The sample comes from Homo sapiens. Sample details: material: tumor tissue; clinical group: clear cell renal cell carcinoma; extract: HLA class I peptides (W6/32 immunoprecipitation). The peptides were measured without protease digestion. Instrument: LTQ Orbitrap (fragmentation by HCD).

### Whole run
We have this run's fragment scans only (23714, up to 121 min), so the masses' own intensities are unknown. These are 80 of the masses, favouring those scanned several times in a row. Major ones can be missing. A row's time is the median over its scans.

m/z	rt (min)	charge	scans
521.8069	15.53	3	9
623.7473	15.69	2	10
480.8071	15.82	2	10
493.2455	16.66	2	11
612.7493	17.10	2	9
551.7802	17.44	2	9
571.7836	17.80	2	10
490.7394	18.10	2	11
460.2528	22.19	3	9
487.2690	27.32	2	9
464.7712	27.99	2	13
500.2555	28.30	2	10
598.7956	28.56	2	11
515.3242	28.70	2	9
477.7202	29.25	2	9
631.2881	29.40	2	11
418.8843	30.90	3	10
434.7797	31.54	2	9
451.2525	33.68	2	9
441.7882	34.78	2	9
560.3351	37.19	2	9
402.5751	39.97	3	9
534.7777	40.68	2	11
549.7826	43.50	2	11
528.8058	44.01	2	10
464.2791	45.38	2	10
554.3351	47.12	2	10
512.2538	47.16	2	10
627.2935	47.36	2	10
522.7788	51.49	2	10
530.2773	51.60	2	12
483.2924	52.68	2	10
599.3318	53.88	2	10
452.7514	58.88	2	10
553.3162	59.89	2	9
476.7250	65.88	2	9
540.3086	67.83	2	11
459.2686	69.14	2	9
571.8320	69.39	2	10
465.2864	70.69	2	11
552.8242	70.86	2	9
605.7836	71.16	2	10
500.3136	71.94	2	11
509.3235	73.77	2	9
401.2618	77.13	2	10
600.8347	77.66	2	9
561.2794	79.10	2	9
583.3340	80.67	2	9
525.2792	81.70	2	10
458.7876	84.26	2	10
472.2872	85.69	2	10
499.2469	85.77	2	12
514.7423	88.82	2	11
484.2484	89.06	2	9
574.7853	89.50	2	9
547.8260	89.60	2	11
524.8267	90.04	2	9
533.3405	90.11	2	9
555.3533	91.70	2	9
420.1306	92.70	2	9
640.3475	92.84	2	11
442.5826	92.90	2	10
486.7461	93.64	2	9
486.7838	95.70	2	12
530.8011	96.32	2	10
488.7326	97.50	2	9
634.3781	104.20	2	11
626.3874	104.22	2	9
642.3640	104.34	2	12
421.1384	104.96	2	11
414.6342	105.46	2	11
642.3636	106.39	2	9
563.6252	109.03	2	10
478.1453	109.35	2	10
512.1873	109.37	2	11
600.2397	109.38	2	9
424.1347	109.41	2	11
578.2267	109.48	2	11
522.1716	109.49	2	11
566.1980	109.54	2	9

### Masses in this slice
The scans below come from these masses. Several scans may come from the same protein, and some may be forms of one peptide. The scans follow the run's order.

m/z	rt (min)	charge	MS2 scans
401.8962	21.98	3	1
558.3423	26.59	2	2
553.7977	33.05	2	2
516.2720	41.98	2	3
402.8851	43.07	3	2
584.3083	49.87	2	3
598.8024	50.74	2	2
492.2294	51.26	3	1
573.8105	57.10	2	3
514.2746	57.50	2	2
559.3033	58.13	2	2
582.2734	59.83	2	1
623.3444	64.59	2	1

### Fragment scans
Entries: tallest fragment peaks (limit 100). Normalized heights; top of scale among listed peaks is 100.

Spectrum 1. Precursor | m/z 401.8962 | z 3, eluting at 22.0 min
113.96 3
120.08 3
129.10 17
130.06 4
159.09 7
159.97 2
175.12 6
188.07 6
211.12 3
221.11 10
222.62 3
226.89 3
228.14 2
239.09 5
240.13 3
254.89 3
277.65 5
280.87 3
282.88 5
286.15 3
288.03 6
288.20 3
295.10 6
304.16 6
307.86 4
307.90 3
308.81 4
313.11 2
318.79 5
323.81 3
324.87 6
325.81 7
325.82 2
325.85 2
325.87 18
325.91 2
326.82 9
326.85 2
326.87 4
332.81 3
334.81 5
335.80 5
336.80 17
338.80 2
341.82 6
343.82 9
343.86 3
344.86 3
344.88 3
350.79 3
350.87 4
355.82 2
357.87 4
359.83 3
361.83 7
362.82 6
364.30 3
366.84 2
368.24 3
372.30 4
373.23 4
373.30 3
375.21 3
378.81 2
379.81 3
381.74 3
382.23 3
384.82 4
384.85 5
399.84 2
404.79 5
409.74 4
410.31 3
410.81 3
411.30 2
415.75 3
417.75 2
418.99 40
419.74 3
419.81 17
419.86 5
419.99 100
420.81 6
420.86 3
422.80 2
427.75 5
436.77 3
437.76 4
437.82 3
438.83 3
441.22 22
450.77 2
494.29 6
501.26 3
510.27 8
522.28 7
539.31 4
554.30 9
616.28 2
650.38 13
Assigned peaks: 175.12 y1 +R, 304.16 y2 +E, 441.22 y3 +H, 221.11 y3++, 554.30 y4 +L, 277.65 y4++, 228.14 b2 +AR, 375.21 b3 +F, 522.28 b4 +F, 650.38 b5 +K, 382.23 b6++ +L, 450.77 b7++ +H, 286.15 y2-H2O, 211.12 b2-NH3, 373.23 b6-H2O++, 494.29 a4, 120.08 imm(F)
ID: ARFFKLHER (confident, 99%)
Protein: Coronin-1C (CORO1C, Q9ULV4)

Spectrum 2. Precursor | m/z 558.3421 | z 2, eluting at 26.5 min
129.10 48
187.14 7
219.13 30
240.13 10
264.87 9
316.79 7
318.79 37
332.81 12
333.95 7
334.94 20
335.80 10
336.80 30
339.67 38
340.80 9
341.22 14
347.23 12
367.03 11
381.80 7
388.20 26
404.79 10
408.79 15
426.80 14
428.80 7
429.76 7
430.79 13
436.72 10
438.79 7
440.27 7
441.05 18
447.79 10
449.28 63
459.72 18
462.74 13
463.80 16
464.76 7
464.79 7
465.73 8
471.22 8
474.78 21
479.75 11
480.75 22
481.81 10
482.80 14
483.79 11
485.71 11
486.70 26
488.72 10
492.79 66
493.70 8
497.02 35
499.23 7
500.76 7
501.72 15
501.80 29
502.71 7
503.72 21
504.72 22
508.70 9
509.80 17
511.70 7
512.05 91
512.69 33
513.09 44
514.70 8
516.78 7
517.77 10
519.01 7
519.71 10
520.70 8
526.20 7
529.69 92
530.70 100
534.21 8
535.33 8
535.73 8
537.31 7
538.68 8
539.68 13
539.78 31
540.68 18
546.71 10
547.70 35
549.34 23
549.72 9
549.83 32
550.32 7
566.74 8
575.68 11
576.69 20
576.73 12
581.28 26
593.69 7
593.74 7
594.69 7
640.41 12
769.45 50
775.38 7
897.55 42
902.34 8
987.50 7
Assigned peaks: 219.13 y2 +SL, 347.23 y3 +K, 640.41 b5, 769.45 b6 +E, 897.55 b7 +K, 449.28 b7++, 492.79 b8++ +S, 440.27 b7-H2O++, 483.79 b8-H2O++, 549.34 prec-H2O++
ID: KRLEIEKSL (fairly confident, 90%)
Protein: Coiled-coil domain-containing protein 127 (CCDC127, Q96BQ5)

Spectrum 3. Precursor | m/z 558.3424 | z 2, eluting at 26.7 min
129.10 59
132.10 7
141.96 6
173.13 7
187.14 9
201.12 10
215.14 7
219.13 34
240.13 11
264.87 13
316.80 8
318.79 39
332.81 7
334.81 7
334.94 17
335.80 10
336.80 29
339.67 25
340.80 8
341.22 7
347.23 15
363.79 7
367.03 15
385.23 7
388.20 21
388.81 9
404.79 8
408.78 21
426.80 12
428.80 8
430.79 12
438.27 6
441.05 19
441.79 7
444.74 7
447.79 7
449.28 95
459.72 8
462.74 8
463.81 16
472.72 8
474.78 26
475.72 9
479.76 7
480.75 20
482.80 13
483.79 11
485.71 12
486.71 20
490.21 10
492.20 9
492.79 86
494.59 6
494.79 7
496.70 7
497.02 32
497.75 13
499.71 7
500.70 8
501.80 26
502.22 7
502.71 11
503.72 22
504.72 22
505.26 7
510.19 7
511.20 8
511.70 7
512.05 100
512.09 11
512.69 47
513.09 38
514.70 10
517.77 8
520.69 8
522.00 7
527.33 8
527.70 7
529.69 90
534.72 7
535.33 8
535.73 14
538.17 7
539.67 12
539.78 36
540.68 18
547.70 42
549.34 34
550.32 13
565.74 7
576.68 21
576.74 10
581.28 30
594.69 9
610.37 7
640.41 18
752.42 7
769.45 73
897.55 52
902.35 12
The same precursor as scan 2 and at about the same time. Recurring here: scan 2's b5, b6, b7, b7++, b8++, y2 and y3.
Assigned peaks: 132.10 y1 +L, 219.13 y2 +S, 347.23 y3 +K, 527.33 b4, 640.41 b5 +I, 769.45 b6 +E, 385.23 b6++, 897.55 b7 +K, 449.28 b7++, 492.79 b8++ +S, 201.12 y2-H2O, 752.42 b6-NH3, 483.79 b8-H2O++, 549.34 prec-H2O++
ID: KRLEIEKSL (confident, 99%)
Protein: Coiled-coil domain-containing protein 127 (CCDC127, Q96BQ5)

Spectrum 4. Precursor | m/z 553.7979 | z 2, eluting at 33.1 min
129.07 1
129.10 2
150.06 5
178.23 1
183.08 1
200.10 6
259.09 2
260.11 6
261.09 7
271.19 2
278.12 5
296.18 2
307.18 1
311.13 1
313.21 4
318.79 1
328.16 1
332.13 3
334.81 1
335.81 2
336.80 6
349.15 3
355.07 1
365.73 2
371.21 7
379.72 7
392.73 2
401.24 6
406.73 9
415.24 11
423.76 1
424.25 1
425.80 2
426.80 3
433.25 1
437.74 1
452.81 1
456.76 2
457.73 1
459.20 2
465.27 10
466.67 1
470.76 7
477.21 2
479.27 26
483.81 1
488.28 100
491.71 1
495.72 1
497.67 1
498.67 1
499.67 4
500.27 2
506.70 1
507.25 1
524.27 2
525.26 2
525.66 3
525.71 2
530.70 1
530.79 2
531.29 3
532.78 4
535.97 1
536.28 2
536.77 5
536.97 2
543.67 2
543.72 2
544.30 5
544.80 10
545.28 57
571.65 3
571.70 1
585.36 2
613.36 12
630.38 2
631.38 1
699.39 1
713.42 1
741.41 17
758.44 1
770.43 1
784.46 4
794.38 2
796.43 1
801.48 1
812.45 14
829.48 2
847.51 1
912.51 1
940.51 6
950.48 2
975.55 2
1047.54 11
Assigned peaks: 150.06 y1 +M, 278.12 y2 +Q, 349.15 y3 +A, 477.21 y4 +Q, 794.38 y7 +FGI, 950.48 y8 +R, 313.21 b2 +RR, 630.38 b5 +FGI, 758.44 b6 +Q, 379.72 b6++, 829.48 b7 +A, 415.24 b7++, 479.27 b8++ +Q, 260.11 y2-H2O, 261.09 y2-NH3, 332.13 y3-NH3, 459.20 y4-H2O, 296.18 b2-NH3, 500.27 b4-NH3, 613.36 b5-NH3, 307.18 b5-NH3++, 741.41 b6-NH3, 371.21 b6-NH3++, 812.45 b7-NH3, 406.73 b7-NH3++, 940.51 b8-NH3, 470.76 b8-NH3++, 801.48 a7, 544.80 prec-H2O++, 545.28 prec-NH3++, 200.10 internal QA, 328.16 internal QAQ
ID: RRFGIQAQM (confident, 99%)
Protein: Proteasome subunit beta type-3 (PSMB3, P49720)

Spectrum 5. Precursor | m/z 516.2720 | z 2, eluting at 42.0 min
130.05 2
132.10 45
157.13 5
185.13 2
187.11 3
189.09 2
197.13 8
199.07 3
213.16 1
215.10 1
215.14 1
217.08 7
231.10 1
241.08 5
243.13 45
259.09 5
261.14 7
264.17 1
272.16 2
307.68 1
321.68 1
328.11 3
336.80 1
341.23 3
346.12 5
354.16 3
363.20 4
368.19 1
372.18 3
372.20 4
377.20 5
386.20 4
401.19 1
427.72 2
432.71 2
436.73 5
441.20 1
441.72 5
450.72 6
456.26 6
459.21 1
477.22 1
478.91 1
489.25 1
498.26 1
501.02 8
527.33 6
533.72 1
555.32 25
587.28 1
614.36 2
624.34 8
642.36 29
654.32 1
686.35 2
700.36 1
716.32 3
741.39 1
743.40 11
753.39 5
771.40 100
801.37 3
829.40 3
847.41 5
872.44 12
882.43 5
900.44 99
Assigned peaks: 132.10 y1 +L, 261.14 y2 +E, 477.22 y4 +SE, 847.41 y7 +RDV, 185.13 b2 +AL, 341.23 b3 +R, 456.26 b4 +D, 555.32 b5 +V, 642.36 b6 +S, 321.68 b6++, 771.40 b7 +E, 386.20 b7++, 900.44 b8 +E, 450.72 b8++, 243.13 y2-H2O, 372.18 y3-H2O, 459.21 y4-H2O, 829.40 y7-H2O, 624.34 b6-H2O, 753.39 b7-H2O, 377.20 b7-H2O++, 882.43 b8-H2O, 441.72 b8-H2O++, 157.13 a2, 527.33 a5, 614.36 a6, 743.40 a7, 872.44 a8, 187.11 internal VS, 189.09 internal SE-CO, 199.07 internal SE-H2O, 215.10 internal DV, 217.08 internal SE, 231.10 internal EE-CO, 241.08 internal EE-H2O, 259.09 internal EE, 328.11 internal SEE-H2O, 346.12 internal SEE
ID: ALRDVSEEL (confident, 99%)
Protein: Alpha-taxilin (TXLNA, P40222)

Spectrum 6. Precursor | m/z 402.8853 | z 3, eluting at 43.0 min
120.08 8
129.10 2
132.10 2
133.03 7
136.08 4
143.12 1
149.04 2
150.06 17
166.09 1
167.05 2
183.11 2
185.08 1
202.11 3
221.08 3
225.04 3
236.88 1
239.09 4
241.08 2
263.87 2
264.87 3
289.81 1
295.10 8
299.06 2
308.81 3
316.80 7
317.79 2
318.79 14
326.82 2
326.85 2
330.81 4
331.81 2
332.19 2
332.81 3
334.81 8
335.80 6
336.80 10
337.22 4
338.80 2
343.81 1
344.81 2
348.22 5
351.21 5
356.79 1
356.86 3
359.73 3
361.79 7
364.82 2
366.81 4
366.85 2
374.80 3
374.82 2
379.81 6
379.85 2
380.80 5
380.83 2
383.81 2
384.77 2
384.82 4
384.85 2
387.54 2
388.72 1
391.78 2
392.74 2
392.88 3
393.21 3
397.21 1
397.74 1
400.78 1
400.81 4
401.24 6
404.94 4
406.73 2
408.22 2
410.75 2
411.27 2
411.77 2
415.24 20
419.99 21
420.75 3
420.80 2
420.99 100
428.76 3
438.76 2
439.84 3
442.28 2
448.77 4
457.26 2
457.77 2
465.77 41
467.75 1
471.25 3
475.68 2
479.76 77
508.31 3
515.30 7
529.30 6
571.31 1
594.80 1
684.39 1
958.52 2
Assigned peaks: 150.06 y1 +M, 351.21 b5++, 415.24 b6++ +Q, 958.52 b7 +E, 479.76 b7++, 529.30 b8++ +V, 571.31 b4-NH3, 684.39 b5-NH3, 406.73 b6-NH3++, 471.25 b7-NH3++, 397.21 prec-NH3+++, 120.08 imm(F)
ID: RRFQLQEVM (confident, 99%)
Protein: Laminin subunit beta-3 (LAMB3, Q13751)

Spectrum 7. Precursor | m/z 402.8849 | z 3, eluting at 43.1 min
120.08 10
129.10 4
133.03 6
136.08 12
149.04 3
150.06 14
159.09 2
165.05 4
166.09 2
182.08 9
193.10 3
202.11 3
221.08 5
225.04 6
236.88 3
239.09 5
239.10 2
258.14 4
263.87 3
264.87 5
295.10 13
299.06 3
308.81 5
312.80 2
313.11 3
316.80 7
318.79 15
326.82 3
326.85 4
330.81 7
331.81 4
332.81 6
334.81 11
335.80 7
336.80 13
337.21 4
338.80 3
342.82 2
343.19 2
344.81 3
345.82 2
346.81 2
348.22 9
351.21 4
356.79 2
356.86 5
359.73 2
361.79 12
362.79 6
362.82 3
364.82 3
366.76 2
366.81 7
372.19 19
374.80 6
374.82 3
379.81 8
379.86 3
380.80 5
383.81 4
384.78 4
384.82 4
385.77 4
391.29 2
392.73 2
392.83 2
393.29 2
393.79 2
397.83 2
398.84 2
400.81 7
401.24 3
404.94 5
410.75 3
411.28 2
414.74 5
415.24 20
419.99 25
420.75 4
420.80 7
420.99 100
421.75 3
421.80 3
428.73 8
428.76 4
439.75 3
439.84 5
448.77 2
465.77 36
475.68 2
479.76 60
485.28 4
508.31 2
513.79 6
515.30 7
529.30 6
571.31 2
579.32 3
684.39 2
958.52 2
Same precursor as scan 6 and at about the same time. Recurring here: that scan's b5++, b6++, b7, b7++, b8++ and y1.
Assigned peaks: 150.06 y1 +M, 351.21 b5++, 415.24 b6++ +Q, 958.52 b7 +E, 479.76 b7++, 529.30 b8++ +V, 571.31 b4-NH3, 684.39 b5-NH3, 120.08 imm(F)
ID: RRFQLQEVM (confident, 98%)
Protein: Laminin subunit beta-3 (LAMB3, Q13751)

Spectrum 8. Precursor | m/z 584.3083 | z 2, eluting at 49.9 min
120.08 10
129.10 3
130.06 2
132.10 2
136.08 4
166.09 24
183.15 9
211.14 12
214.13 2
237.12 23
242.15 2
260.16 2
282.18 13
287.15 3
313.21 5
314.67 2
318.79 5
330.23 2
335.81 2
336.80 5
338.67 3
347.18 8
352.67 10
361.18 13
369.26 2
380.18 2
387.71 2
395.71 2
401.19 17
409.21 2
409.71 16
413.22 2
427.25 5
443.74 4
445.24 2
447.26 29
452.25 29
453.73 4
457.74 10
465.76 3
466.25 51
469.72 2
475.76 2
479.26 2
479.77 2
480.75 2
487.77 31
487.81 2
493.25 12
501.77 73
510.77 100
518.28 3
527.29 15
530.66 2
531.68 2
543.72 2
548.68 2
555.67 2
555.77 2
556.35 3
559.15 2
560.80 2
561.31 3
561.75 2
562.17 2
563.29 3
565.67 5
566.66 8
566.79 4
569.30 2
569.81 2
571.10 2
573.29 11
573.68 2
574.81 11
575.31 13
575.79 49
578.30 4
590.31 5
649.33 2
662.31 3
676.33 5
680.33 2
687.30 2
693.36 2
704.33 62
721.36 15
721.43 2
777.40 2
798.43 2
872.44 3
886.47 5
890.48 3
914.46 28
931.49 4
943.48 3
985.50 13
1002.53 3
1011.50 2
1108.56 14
Assigned peaks: 166.09 y1 +F, 237.12 y2 +A, 447.26 y4 +PL, 578.30 y5 +M, 1011.50 y8 +RNY, 313.21 b2 +RR, 427.25 b3 +N, 590.31 b4 +Y, 721.36 b5 +M, 361.18 b5++, 409.71 b6++ +P, 931.49 b7 +L, 466.25 b7++, 1002.53 b8 +A, 501.77 b8++, 573.29 b4-NH3, 287.15 b4-NH3++, 704.33 b5-NH3, 352.67 b5-NH3++, 401.19 b6-NH3++, 914.46 b7-NH3, 457.74 b7-NH3++, 985.50 b8-NH3, 493.25 b8-NH3++, 693.36 a5, 575.31 prec-H2O++, 575.79 prec-NH3++, 183.15 internal PL-CO, 211.14 internal PL, 282.18 internal PLA, 413.22 internal MPLA, 120.08 imm(F), 136.08 imm(Y)
ID: RRNYMPLAF (confident, 99%)
Protein: Dynactin subunit 4 (DCTN4, Q9UJW0)

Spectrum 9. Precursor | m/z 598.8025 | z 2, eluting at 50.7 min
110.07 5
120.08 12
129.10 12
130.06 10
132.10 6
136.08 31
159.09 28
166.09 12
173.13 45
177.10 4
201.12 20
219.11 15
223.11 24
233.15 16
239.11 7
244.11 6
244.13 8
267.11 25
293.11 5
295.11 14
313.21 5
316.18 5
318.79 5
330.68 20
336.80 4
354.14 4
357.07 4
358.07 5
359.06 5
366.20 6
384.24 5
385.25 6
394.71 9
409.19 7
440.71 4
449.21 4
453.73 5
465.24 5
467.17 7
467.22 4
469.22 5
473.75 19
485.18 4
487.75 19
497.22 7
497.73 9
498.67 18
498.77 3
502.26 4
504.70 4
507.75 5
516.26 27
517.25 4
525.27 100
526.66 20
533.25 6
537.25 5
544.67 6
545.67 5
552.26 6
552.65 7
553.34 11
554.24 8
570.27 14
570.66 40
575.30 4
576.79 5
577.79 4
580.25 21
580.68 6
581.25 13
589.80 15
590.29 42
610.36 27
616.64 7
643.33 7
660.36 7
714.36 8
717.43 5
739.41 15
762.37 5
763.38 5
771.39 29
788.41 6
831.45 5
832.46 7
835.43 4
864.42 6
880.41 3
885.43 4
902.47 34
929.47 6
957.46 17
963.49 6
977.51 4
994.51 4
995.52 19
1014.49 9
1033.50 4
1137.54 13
Assigned peaks: 166.09 y1 +F, 223.11 y2 +G, 409.19 y3 +W, 537.25 y5 +AG, 313.21 b2 +RR, 384.24 b3 +A, 660.36 b5 +FE, 330.68 b5++, 366.20 b6++ +A, 788.41 b7 +G, 394.71 b7++, 487.75 b8++ +W, 516.26 b9++ +G, 643.33 b5-NH3, 714.36 b6-NH3, 771.39 b7-NH3, 957.46 b8-NH3, 1014.49 b9-NH3, 507.75 b9-NH3++, 589.80 prec-H2O++, 590.29 prec-NH3++, 120.08 imm(F), 159.09 imm(W)
ID: RRAFEAGWGF (confident, 99%)
Protein: Dihydropyrimidine dehydrogenase [NADP(+)] (DPYD, Q12882)

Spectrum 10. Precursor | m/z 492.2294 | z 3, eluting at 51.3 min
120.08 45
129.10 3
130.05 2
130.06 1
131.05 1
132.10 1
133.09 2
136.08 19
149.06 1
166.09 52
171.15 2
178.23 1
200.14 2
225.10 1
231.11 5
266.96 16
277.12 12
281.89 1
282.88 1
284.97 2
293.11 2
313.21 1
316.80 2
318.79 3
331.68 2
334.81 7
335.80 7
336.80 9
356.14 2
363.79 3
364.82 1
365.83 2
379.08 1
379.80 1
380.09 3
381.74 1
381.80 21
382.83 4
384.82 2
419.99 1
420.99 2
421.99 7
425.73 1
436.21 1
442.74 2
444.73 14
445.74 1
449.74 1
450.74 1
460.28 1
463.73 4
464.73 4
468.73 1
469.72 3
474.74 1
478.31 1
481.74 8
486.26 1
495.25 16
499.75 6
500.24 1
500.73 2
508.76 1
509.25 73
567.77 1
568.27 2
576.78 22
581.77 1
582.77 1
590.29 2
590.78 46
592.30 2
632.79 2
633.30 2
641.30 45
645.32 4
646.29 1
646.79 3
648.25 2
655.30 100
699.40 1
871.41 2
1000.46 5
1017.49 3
Assigned peaks: 166.09 y1 +F, 313.21 b2 +RR, 331.68 b4++ +WY, 444.73 b6++ +PE, 1017.49 b7 +E, 509.25 b7++, 590.78 b8++ +Y, 655.30 b9++ +E, 277.12 y2-H2O, 645.32 b4-NH3, 871.41 b6-NH3, 436.21 b6-NH3++, 1000.46 b7-NH3, 500.24 b7-H2O++, 500.73 b7-NH3++, 581.77 b8-H2O++, 646.29 b9-H2O++, 646.79 b9-NH3++, 293.11 internal EY, 356.14 internal PEE, 648.25 internal PEEYE, 120.08 imm(F), 136.08 imm(Y)
ID: RRWYPEEYEF (confident, 99%)
Protein: Oligoribonuclease, mitochondrial (REXO2, Q9Y3B8)

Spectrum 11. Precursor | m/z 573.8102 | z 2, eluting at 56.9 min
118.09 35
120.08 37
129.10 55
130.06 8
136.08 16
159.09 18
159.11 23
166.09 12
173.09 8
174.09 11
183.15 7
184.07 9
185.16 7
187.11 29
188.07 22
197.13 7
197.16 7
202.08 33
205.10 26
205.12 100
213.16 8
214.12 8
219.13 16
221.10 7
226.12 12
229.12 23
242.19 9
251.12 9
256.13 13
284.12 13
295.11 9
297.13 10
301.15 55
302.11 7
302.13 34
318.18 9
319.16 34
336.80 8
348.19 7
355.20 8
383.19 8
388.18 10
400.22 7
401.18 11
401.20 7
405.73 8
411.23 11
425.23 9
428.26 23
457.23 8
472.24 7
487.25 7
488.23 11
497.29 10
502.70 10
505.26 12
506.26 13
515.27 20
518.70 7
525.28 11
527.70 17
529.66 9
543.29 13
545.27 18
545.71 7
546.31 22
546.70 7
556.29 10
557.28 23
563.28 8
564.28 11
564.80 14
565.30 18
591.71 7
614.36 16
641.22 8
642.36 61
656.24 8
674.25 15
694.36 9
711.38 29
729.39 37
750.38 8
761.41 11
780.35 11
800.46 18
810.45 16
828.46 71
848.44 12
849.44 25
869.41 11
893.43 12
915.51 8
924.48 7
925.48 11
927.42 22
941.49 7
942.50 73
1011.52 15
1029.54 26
Assigned peaks: 118.09 y1 +V, 205.12 y2 +S, 319.16 y3 +N, 505.26 y5 +SV, 242.19 b2 +KI, 428.26 b3 +W, 543.29 b4 +D, 642.36 b5 +V, 729.39 b6 +S, 828.46 b7 +V, 942.50 b8 +N, 1029.54 b9 +S, 515.27 b9++, 187.11 y2-H2O, 301.15 y3-H2O, 302.13 y3-NH3, 400.22 y4-H2O, 401.20 y4-NH3, 487.25 y5-H2O, 488.23 y5-NH3, 525.28 b4-H2O, 711.38 b6-H2O, 810.45 b7-H2O, 405.73 b7-H2O++, 924.48 b8-H2O, 925.48 b8-NH3, 1011.52 b9-H2O, 506.26 b9-H2O++, 614.36 a5, 800.46 a7, 564.80 prec-H2O++, 565.30 prec-NH3++, 174.09 internal NS-CO, 184.07 internal NS-H2O, 202.08 internal NS, 214.12 internal VN, 302.11 internal WD, 388.18 internal SVNS, 401.18 internal WDV, 159.09 imm(W)
ID: KIWDVSVNSV (confident, 99%)
Protein: WD repeat-containing protein 1 (WDR1, O75083)

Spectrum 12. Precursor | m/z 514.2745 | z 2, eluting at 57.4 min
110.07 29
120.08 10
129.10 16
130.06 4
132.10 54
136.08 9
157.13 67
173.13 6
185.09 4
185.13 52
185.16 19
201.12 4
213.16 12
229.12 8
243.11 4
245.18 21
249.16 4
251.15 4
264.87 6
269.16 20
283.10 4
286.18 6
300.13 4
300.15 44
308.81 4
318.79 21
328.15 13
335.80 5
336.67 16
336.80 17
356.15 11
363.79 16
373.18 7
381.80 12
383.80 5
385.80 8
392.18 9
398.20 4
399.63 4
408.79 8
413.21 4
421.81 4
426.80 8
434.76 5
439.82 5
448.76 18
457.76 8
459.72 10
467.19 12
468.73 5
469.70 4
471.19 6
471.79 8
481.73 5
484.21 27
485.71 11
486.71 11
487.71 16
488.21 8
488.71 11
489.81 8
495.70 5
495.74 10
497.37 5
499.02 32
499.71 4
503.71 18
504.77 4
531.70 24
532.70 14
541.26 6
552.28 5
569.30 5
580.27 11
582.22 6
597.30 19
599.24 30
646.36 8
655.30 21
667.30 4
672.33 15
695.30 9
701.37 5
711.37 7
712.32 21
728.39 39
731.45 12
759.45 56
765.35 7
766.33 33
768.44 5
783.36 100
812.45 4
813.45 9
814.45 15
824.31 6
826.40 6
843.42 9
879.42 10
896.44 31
Assigned peaks: 132.10 y1 +I, 245.18 y2 +L, 728.39 y7, 843.42 y8 +D, 185.13 b2 +AL, 300.15 b3 +D, 541.26 b6 +PSG, 655.30 b7 +N, 783.36 b8 +Q, 896.44 b9 +L, 711.37 y7-NH3, 826.40 y8-NH3, 765.35 b8-H2O, 766.33 b8-NH3, 879.42 b9-NH3, 157.13 a2, 300.13 internal GNQ, 356.15 internal PSGN, 413.21 internal GNQL, 484.21 internal PSGNQ, 597.30 internal PSGNQL
ID: ALDPSGNQLI (confident, 99%)
Protein: Semaphorin-5B (SEMA5B, Q9P283)

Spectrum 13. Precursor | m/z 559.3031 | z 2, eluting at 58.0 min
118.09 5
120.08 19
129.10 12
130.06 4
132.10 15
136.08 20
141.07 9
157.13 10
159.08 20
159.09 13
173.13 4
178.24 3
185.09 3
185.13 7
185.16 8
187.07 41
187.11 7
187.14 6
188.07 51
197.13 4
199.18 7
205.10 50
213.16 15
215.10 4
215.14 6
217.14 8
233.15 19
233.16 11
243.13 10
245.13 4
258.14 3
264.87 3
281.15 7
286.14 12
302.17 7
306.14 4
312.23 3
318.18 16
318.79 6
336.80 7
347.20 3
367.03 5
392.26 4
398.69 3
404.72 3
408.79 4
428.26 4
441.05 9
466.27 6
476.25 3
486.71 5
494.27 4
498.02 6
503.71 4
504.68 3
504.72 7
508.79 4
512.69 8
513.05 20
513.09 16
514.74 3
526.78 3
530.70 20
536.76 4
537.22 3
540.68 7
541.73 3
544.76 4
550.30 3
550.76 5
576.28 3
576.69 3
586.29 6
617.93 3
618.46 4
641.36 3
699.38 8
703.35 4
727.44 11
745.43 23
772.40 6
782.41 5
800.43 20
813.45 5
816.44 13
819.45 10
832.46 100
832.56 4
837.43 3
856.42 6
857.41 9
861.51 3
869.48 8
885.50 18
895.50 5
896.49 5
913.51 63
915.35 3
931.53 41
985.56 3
Assigned peaks: 205.10 y1 +W, 318.18 y2 +L, 745.43 y6, 832.46 y7 +S, 931.53 y8 +V, 466.27 y8++, 187.07 b2 +GE, 286.14 b3 +V, 586.29 b6 +SGR, 699.38 b7 +I, 800.43 b8 +T, 913.51 b9 +L, 782.41 b8-H2O, 895.50 b9-H2O, 896.49 b9-NH3, 159.08 a2, 258.14 a3, 550.30 prec-H2O++, 187.11 internal VS, 187.14 internal IT-CO, 197.13 internal IT-H2O, 215.14 internal IT, 428.26 internal GRIT, 159.09 imm(W)
ID: GEVSGRITLW (confident, 99%)
Protein: WD repeat-containing protein 72 (WDR72, Q3MJ13)

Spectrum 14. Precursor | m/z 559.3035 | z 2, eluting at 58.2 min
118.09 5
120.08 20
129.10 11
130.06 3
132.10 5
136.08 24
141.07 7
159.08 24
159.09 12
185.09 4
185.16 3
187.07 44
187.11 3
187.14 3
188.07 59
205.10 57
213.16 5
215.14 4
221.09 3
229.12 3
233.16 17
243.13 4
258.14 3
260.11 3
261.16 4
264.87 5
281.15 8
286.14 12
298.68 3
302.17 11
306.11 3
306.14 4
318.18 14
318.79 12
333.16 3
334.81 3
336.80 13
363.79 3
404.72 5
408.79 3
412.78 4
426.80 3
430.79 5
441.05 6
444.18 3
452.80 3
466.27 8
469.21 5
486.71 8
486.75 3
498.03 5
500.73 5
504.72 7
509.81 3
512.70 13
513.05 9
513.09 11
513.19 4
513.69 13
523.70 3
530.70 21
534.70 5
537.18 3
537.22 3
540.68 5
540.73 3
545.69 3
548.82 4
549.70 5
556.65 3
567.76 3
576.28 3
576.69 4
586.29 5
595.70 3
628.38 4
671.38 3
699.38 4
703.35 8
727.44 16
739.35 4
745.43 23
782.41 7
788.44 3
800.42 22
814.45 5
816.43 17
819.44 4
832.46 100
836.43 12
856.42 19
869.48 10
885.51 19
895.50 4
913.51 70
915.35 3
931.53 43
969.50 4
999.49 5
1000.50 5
The same precursor as scan 13 and at about the same time. Recurring here: scan 13's b8, b9, y1, y2, y6, y7, y8 and y8++.
Assigned peaks: 205.10 y1 +W, 318.18 y2 +L, 745.43 y6, 832.46 y7 +S, 931.53 y8 +V, 466.27 y8++, 187.07 b2 +GE, 286.14 b3 +V, 586.29 b6 +SGR, 699.38 b7 +I, 800.42 b8 +T, 913.51 b9 +L, 671.38 y5-NH3, 814.45 y7-H2O, 782.41 b8-H2O, 895.50 b9-H2O, 159.08 a2, 258.14 a3, 885.51 a9, 187.11 internal VS, 187.14 internal IT-CO, 215.14 internal IT, 229.12 internal EV, 159.09 imm(W)
ID: GEVSGRITLW (confident, 99%)
Protein: WD repeat-containing protein 72 (WDR72, Q3MJ13)

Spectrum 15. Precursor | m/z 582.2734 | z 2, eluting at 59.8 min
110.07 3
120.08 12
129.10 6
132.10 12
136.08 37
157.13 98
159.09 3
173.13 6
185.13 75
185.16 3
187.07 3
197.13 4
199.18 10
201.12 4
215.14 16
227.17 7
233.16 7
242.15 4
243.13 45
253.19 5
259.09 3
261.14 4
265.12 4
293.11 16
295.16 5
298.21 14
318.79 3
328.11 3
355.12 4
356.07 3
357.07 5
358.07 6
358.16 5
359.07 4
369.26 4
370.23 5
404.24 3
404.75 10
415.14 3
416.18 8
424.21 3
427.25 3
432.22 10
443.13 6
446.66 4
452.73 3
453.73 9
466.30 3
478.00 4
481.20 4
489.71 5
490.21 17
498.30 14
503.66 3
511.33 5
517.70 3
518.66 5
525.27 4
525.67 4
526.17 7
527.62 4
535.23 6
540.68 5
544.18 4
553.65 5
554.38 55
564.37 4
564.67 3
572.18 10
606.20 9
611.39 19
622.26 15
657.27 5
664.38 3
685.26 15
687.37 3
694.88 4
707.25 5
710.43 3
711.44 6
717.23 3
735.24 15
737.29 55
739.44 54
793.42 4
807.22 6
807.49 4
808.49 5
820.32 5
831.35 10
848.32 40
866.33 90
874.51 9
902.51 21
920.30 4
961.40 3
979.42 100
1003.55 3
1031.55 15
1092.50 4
Assigned peaks: 132.10 y1 +L, 295.16 y2 +Y, 432.22 y3 +H, 535.23 y4 +C, 622.26 y5 +S, 737.29 y6 +D, 866.33 y7 +E, 979.42 y8 +L, 490.21 y8++, 1092.50 y9 +L, 185.13 b2 +AL, 298.21 b3 +L, 427.25 b4 +E, 848.32 y7-H2O, 961.40 y8-H2O, 481.20 y8-H2O++, 157.13 a2, 199.18 internal LL-CO, 215.14 internal LE-CO, 227.17 internal LL, 243.13 internal LE, 328.11 internal SCH, 358.16 internal LED, 443.13 internal DSCH, 110.07 imm(H), 136.08 imm(Y)
ID: ALLEDSCHYL (confident, 99%)
Protein: Transmembrane protein 33 (TMEM33, P57088)
Likely also present: RLVEIQYEL (2+, m/z 581.83): 261.14 y2, 369.26 b3, 424.21 y3, 498.30 b4, 611.39 b5, 739.44 b6, 902.51 b7, 1031.55 b8

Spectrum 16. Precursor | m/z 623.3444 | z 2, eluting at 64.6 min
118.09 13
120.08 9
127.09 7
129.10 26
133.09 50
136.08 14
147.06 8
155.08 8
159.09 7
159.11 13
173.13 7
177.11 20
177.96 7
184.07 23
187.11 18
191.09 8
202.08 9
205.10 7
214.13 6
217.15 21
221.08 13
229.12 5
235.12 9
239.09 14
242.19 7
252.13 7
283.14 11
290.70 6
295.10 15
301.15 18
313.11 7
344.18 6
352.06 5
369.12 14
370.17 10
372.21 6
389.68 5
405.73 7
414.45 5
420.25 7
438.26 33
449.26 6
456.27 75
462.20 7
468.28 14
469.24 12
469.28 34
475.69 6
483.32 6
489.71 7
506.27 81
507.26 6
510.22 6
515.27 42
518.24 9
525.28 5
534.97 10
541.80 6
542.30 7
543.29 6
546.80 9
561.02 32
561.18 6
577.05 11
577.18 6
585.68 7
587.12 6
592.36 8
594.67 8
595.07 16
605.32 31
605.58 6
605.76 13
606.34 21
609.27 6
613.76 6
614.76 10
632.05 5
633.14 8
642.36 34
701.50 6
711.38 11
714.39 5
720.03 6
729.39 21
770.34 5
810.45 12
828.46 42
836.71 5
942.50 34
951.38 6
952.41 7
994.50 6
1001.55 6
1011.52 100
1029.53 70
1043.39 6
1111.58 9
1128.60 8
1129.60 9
Against scan 11, this peptide measures about 99.07 Da heavier. The peaks in common include scan 11's b4, b5, b6, b7, b8, b9, b9++ and y1.
Assigned peaks: 118.09 y1 +V, 217.15 y2 +V, 242.19 b2 +KI, 543.29 b4 +WD, 642.36 b5 +V, 729.39 b6 +S, 828.46 b7 +V, 942.50 b8 +N, 1029.53 b9 +S, 515.27 b9++, 1128.60 b10 +V, 525.28 b4-H2O, 711.38 b6-H2O, 810.45 b7-H2O, 405.73 b7-H2O++, 1011.52 b9-H2O, 506.27 b9-H2O++, 1111.58 b10-NH3, 283.14 internal SVN-H2O, 301.15 internal SVN, 159.09 imm(W), 1129.60 b10 M+1
ID: KIWDVSVNSVV (confident, 99%)
Protein: WD repeat-containing protein 1 (WDR1, O75083)

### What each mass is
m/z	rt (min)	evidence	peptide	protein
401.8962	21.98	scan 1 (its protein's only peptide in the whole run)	ARFFKLHER	CORO1C (rests on one peptide)
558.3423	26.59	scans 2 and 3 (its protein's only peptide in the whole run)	KRLEIEKSL	CCDC127 (rests on one peptide)
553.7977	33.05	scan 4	RRFGIQAQM	PSMB3
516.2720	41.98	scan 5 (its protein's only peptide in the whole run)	ALRDVSEEL	TXLNA (rests on one peptide)
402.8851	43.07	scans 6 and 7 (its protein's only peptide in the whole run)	RRFQLQEVM	LAMB3 (rests on one peptide)
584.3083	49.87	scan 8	RRNYMPLAF	DCTN4
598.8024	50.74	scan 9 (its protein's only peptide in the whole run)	RRAFEAGWGF	DPYD (rests on one peptide)
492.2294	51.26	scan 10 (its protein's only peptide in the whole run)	RRWYPEEYEF	REXO2 (rests on one peptide)
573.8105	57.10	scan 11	KIWDVSVNSV	WDR1
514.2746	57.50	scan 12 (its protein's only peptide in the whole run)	ALDPSGNQLI	SEMA5B (rests on one peptide)
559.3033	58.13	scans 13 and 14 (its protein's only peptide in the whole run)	GEVSGRITLW	WDR72 (rests on one peptide)
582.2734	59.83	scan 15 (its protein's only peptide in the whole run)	ALLEDSCHYL	TMEM33 (rests on one peptide)
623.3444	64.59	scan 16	KIWDVSVNSVV	WDR1

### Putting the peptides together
- Scans 11 and 16: 2 peptides of WD repeat-containing protein 1 (WDR1, O75083). These scans cover residues 259-269 of its 606 residues.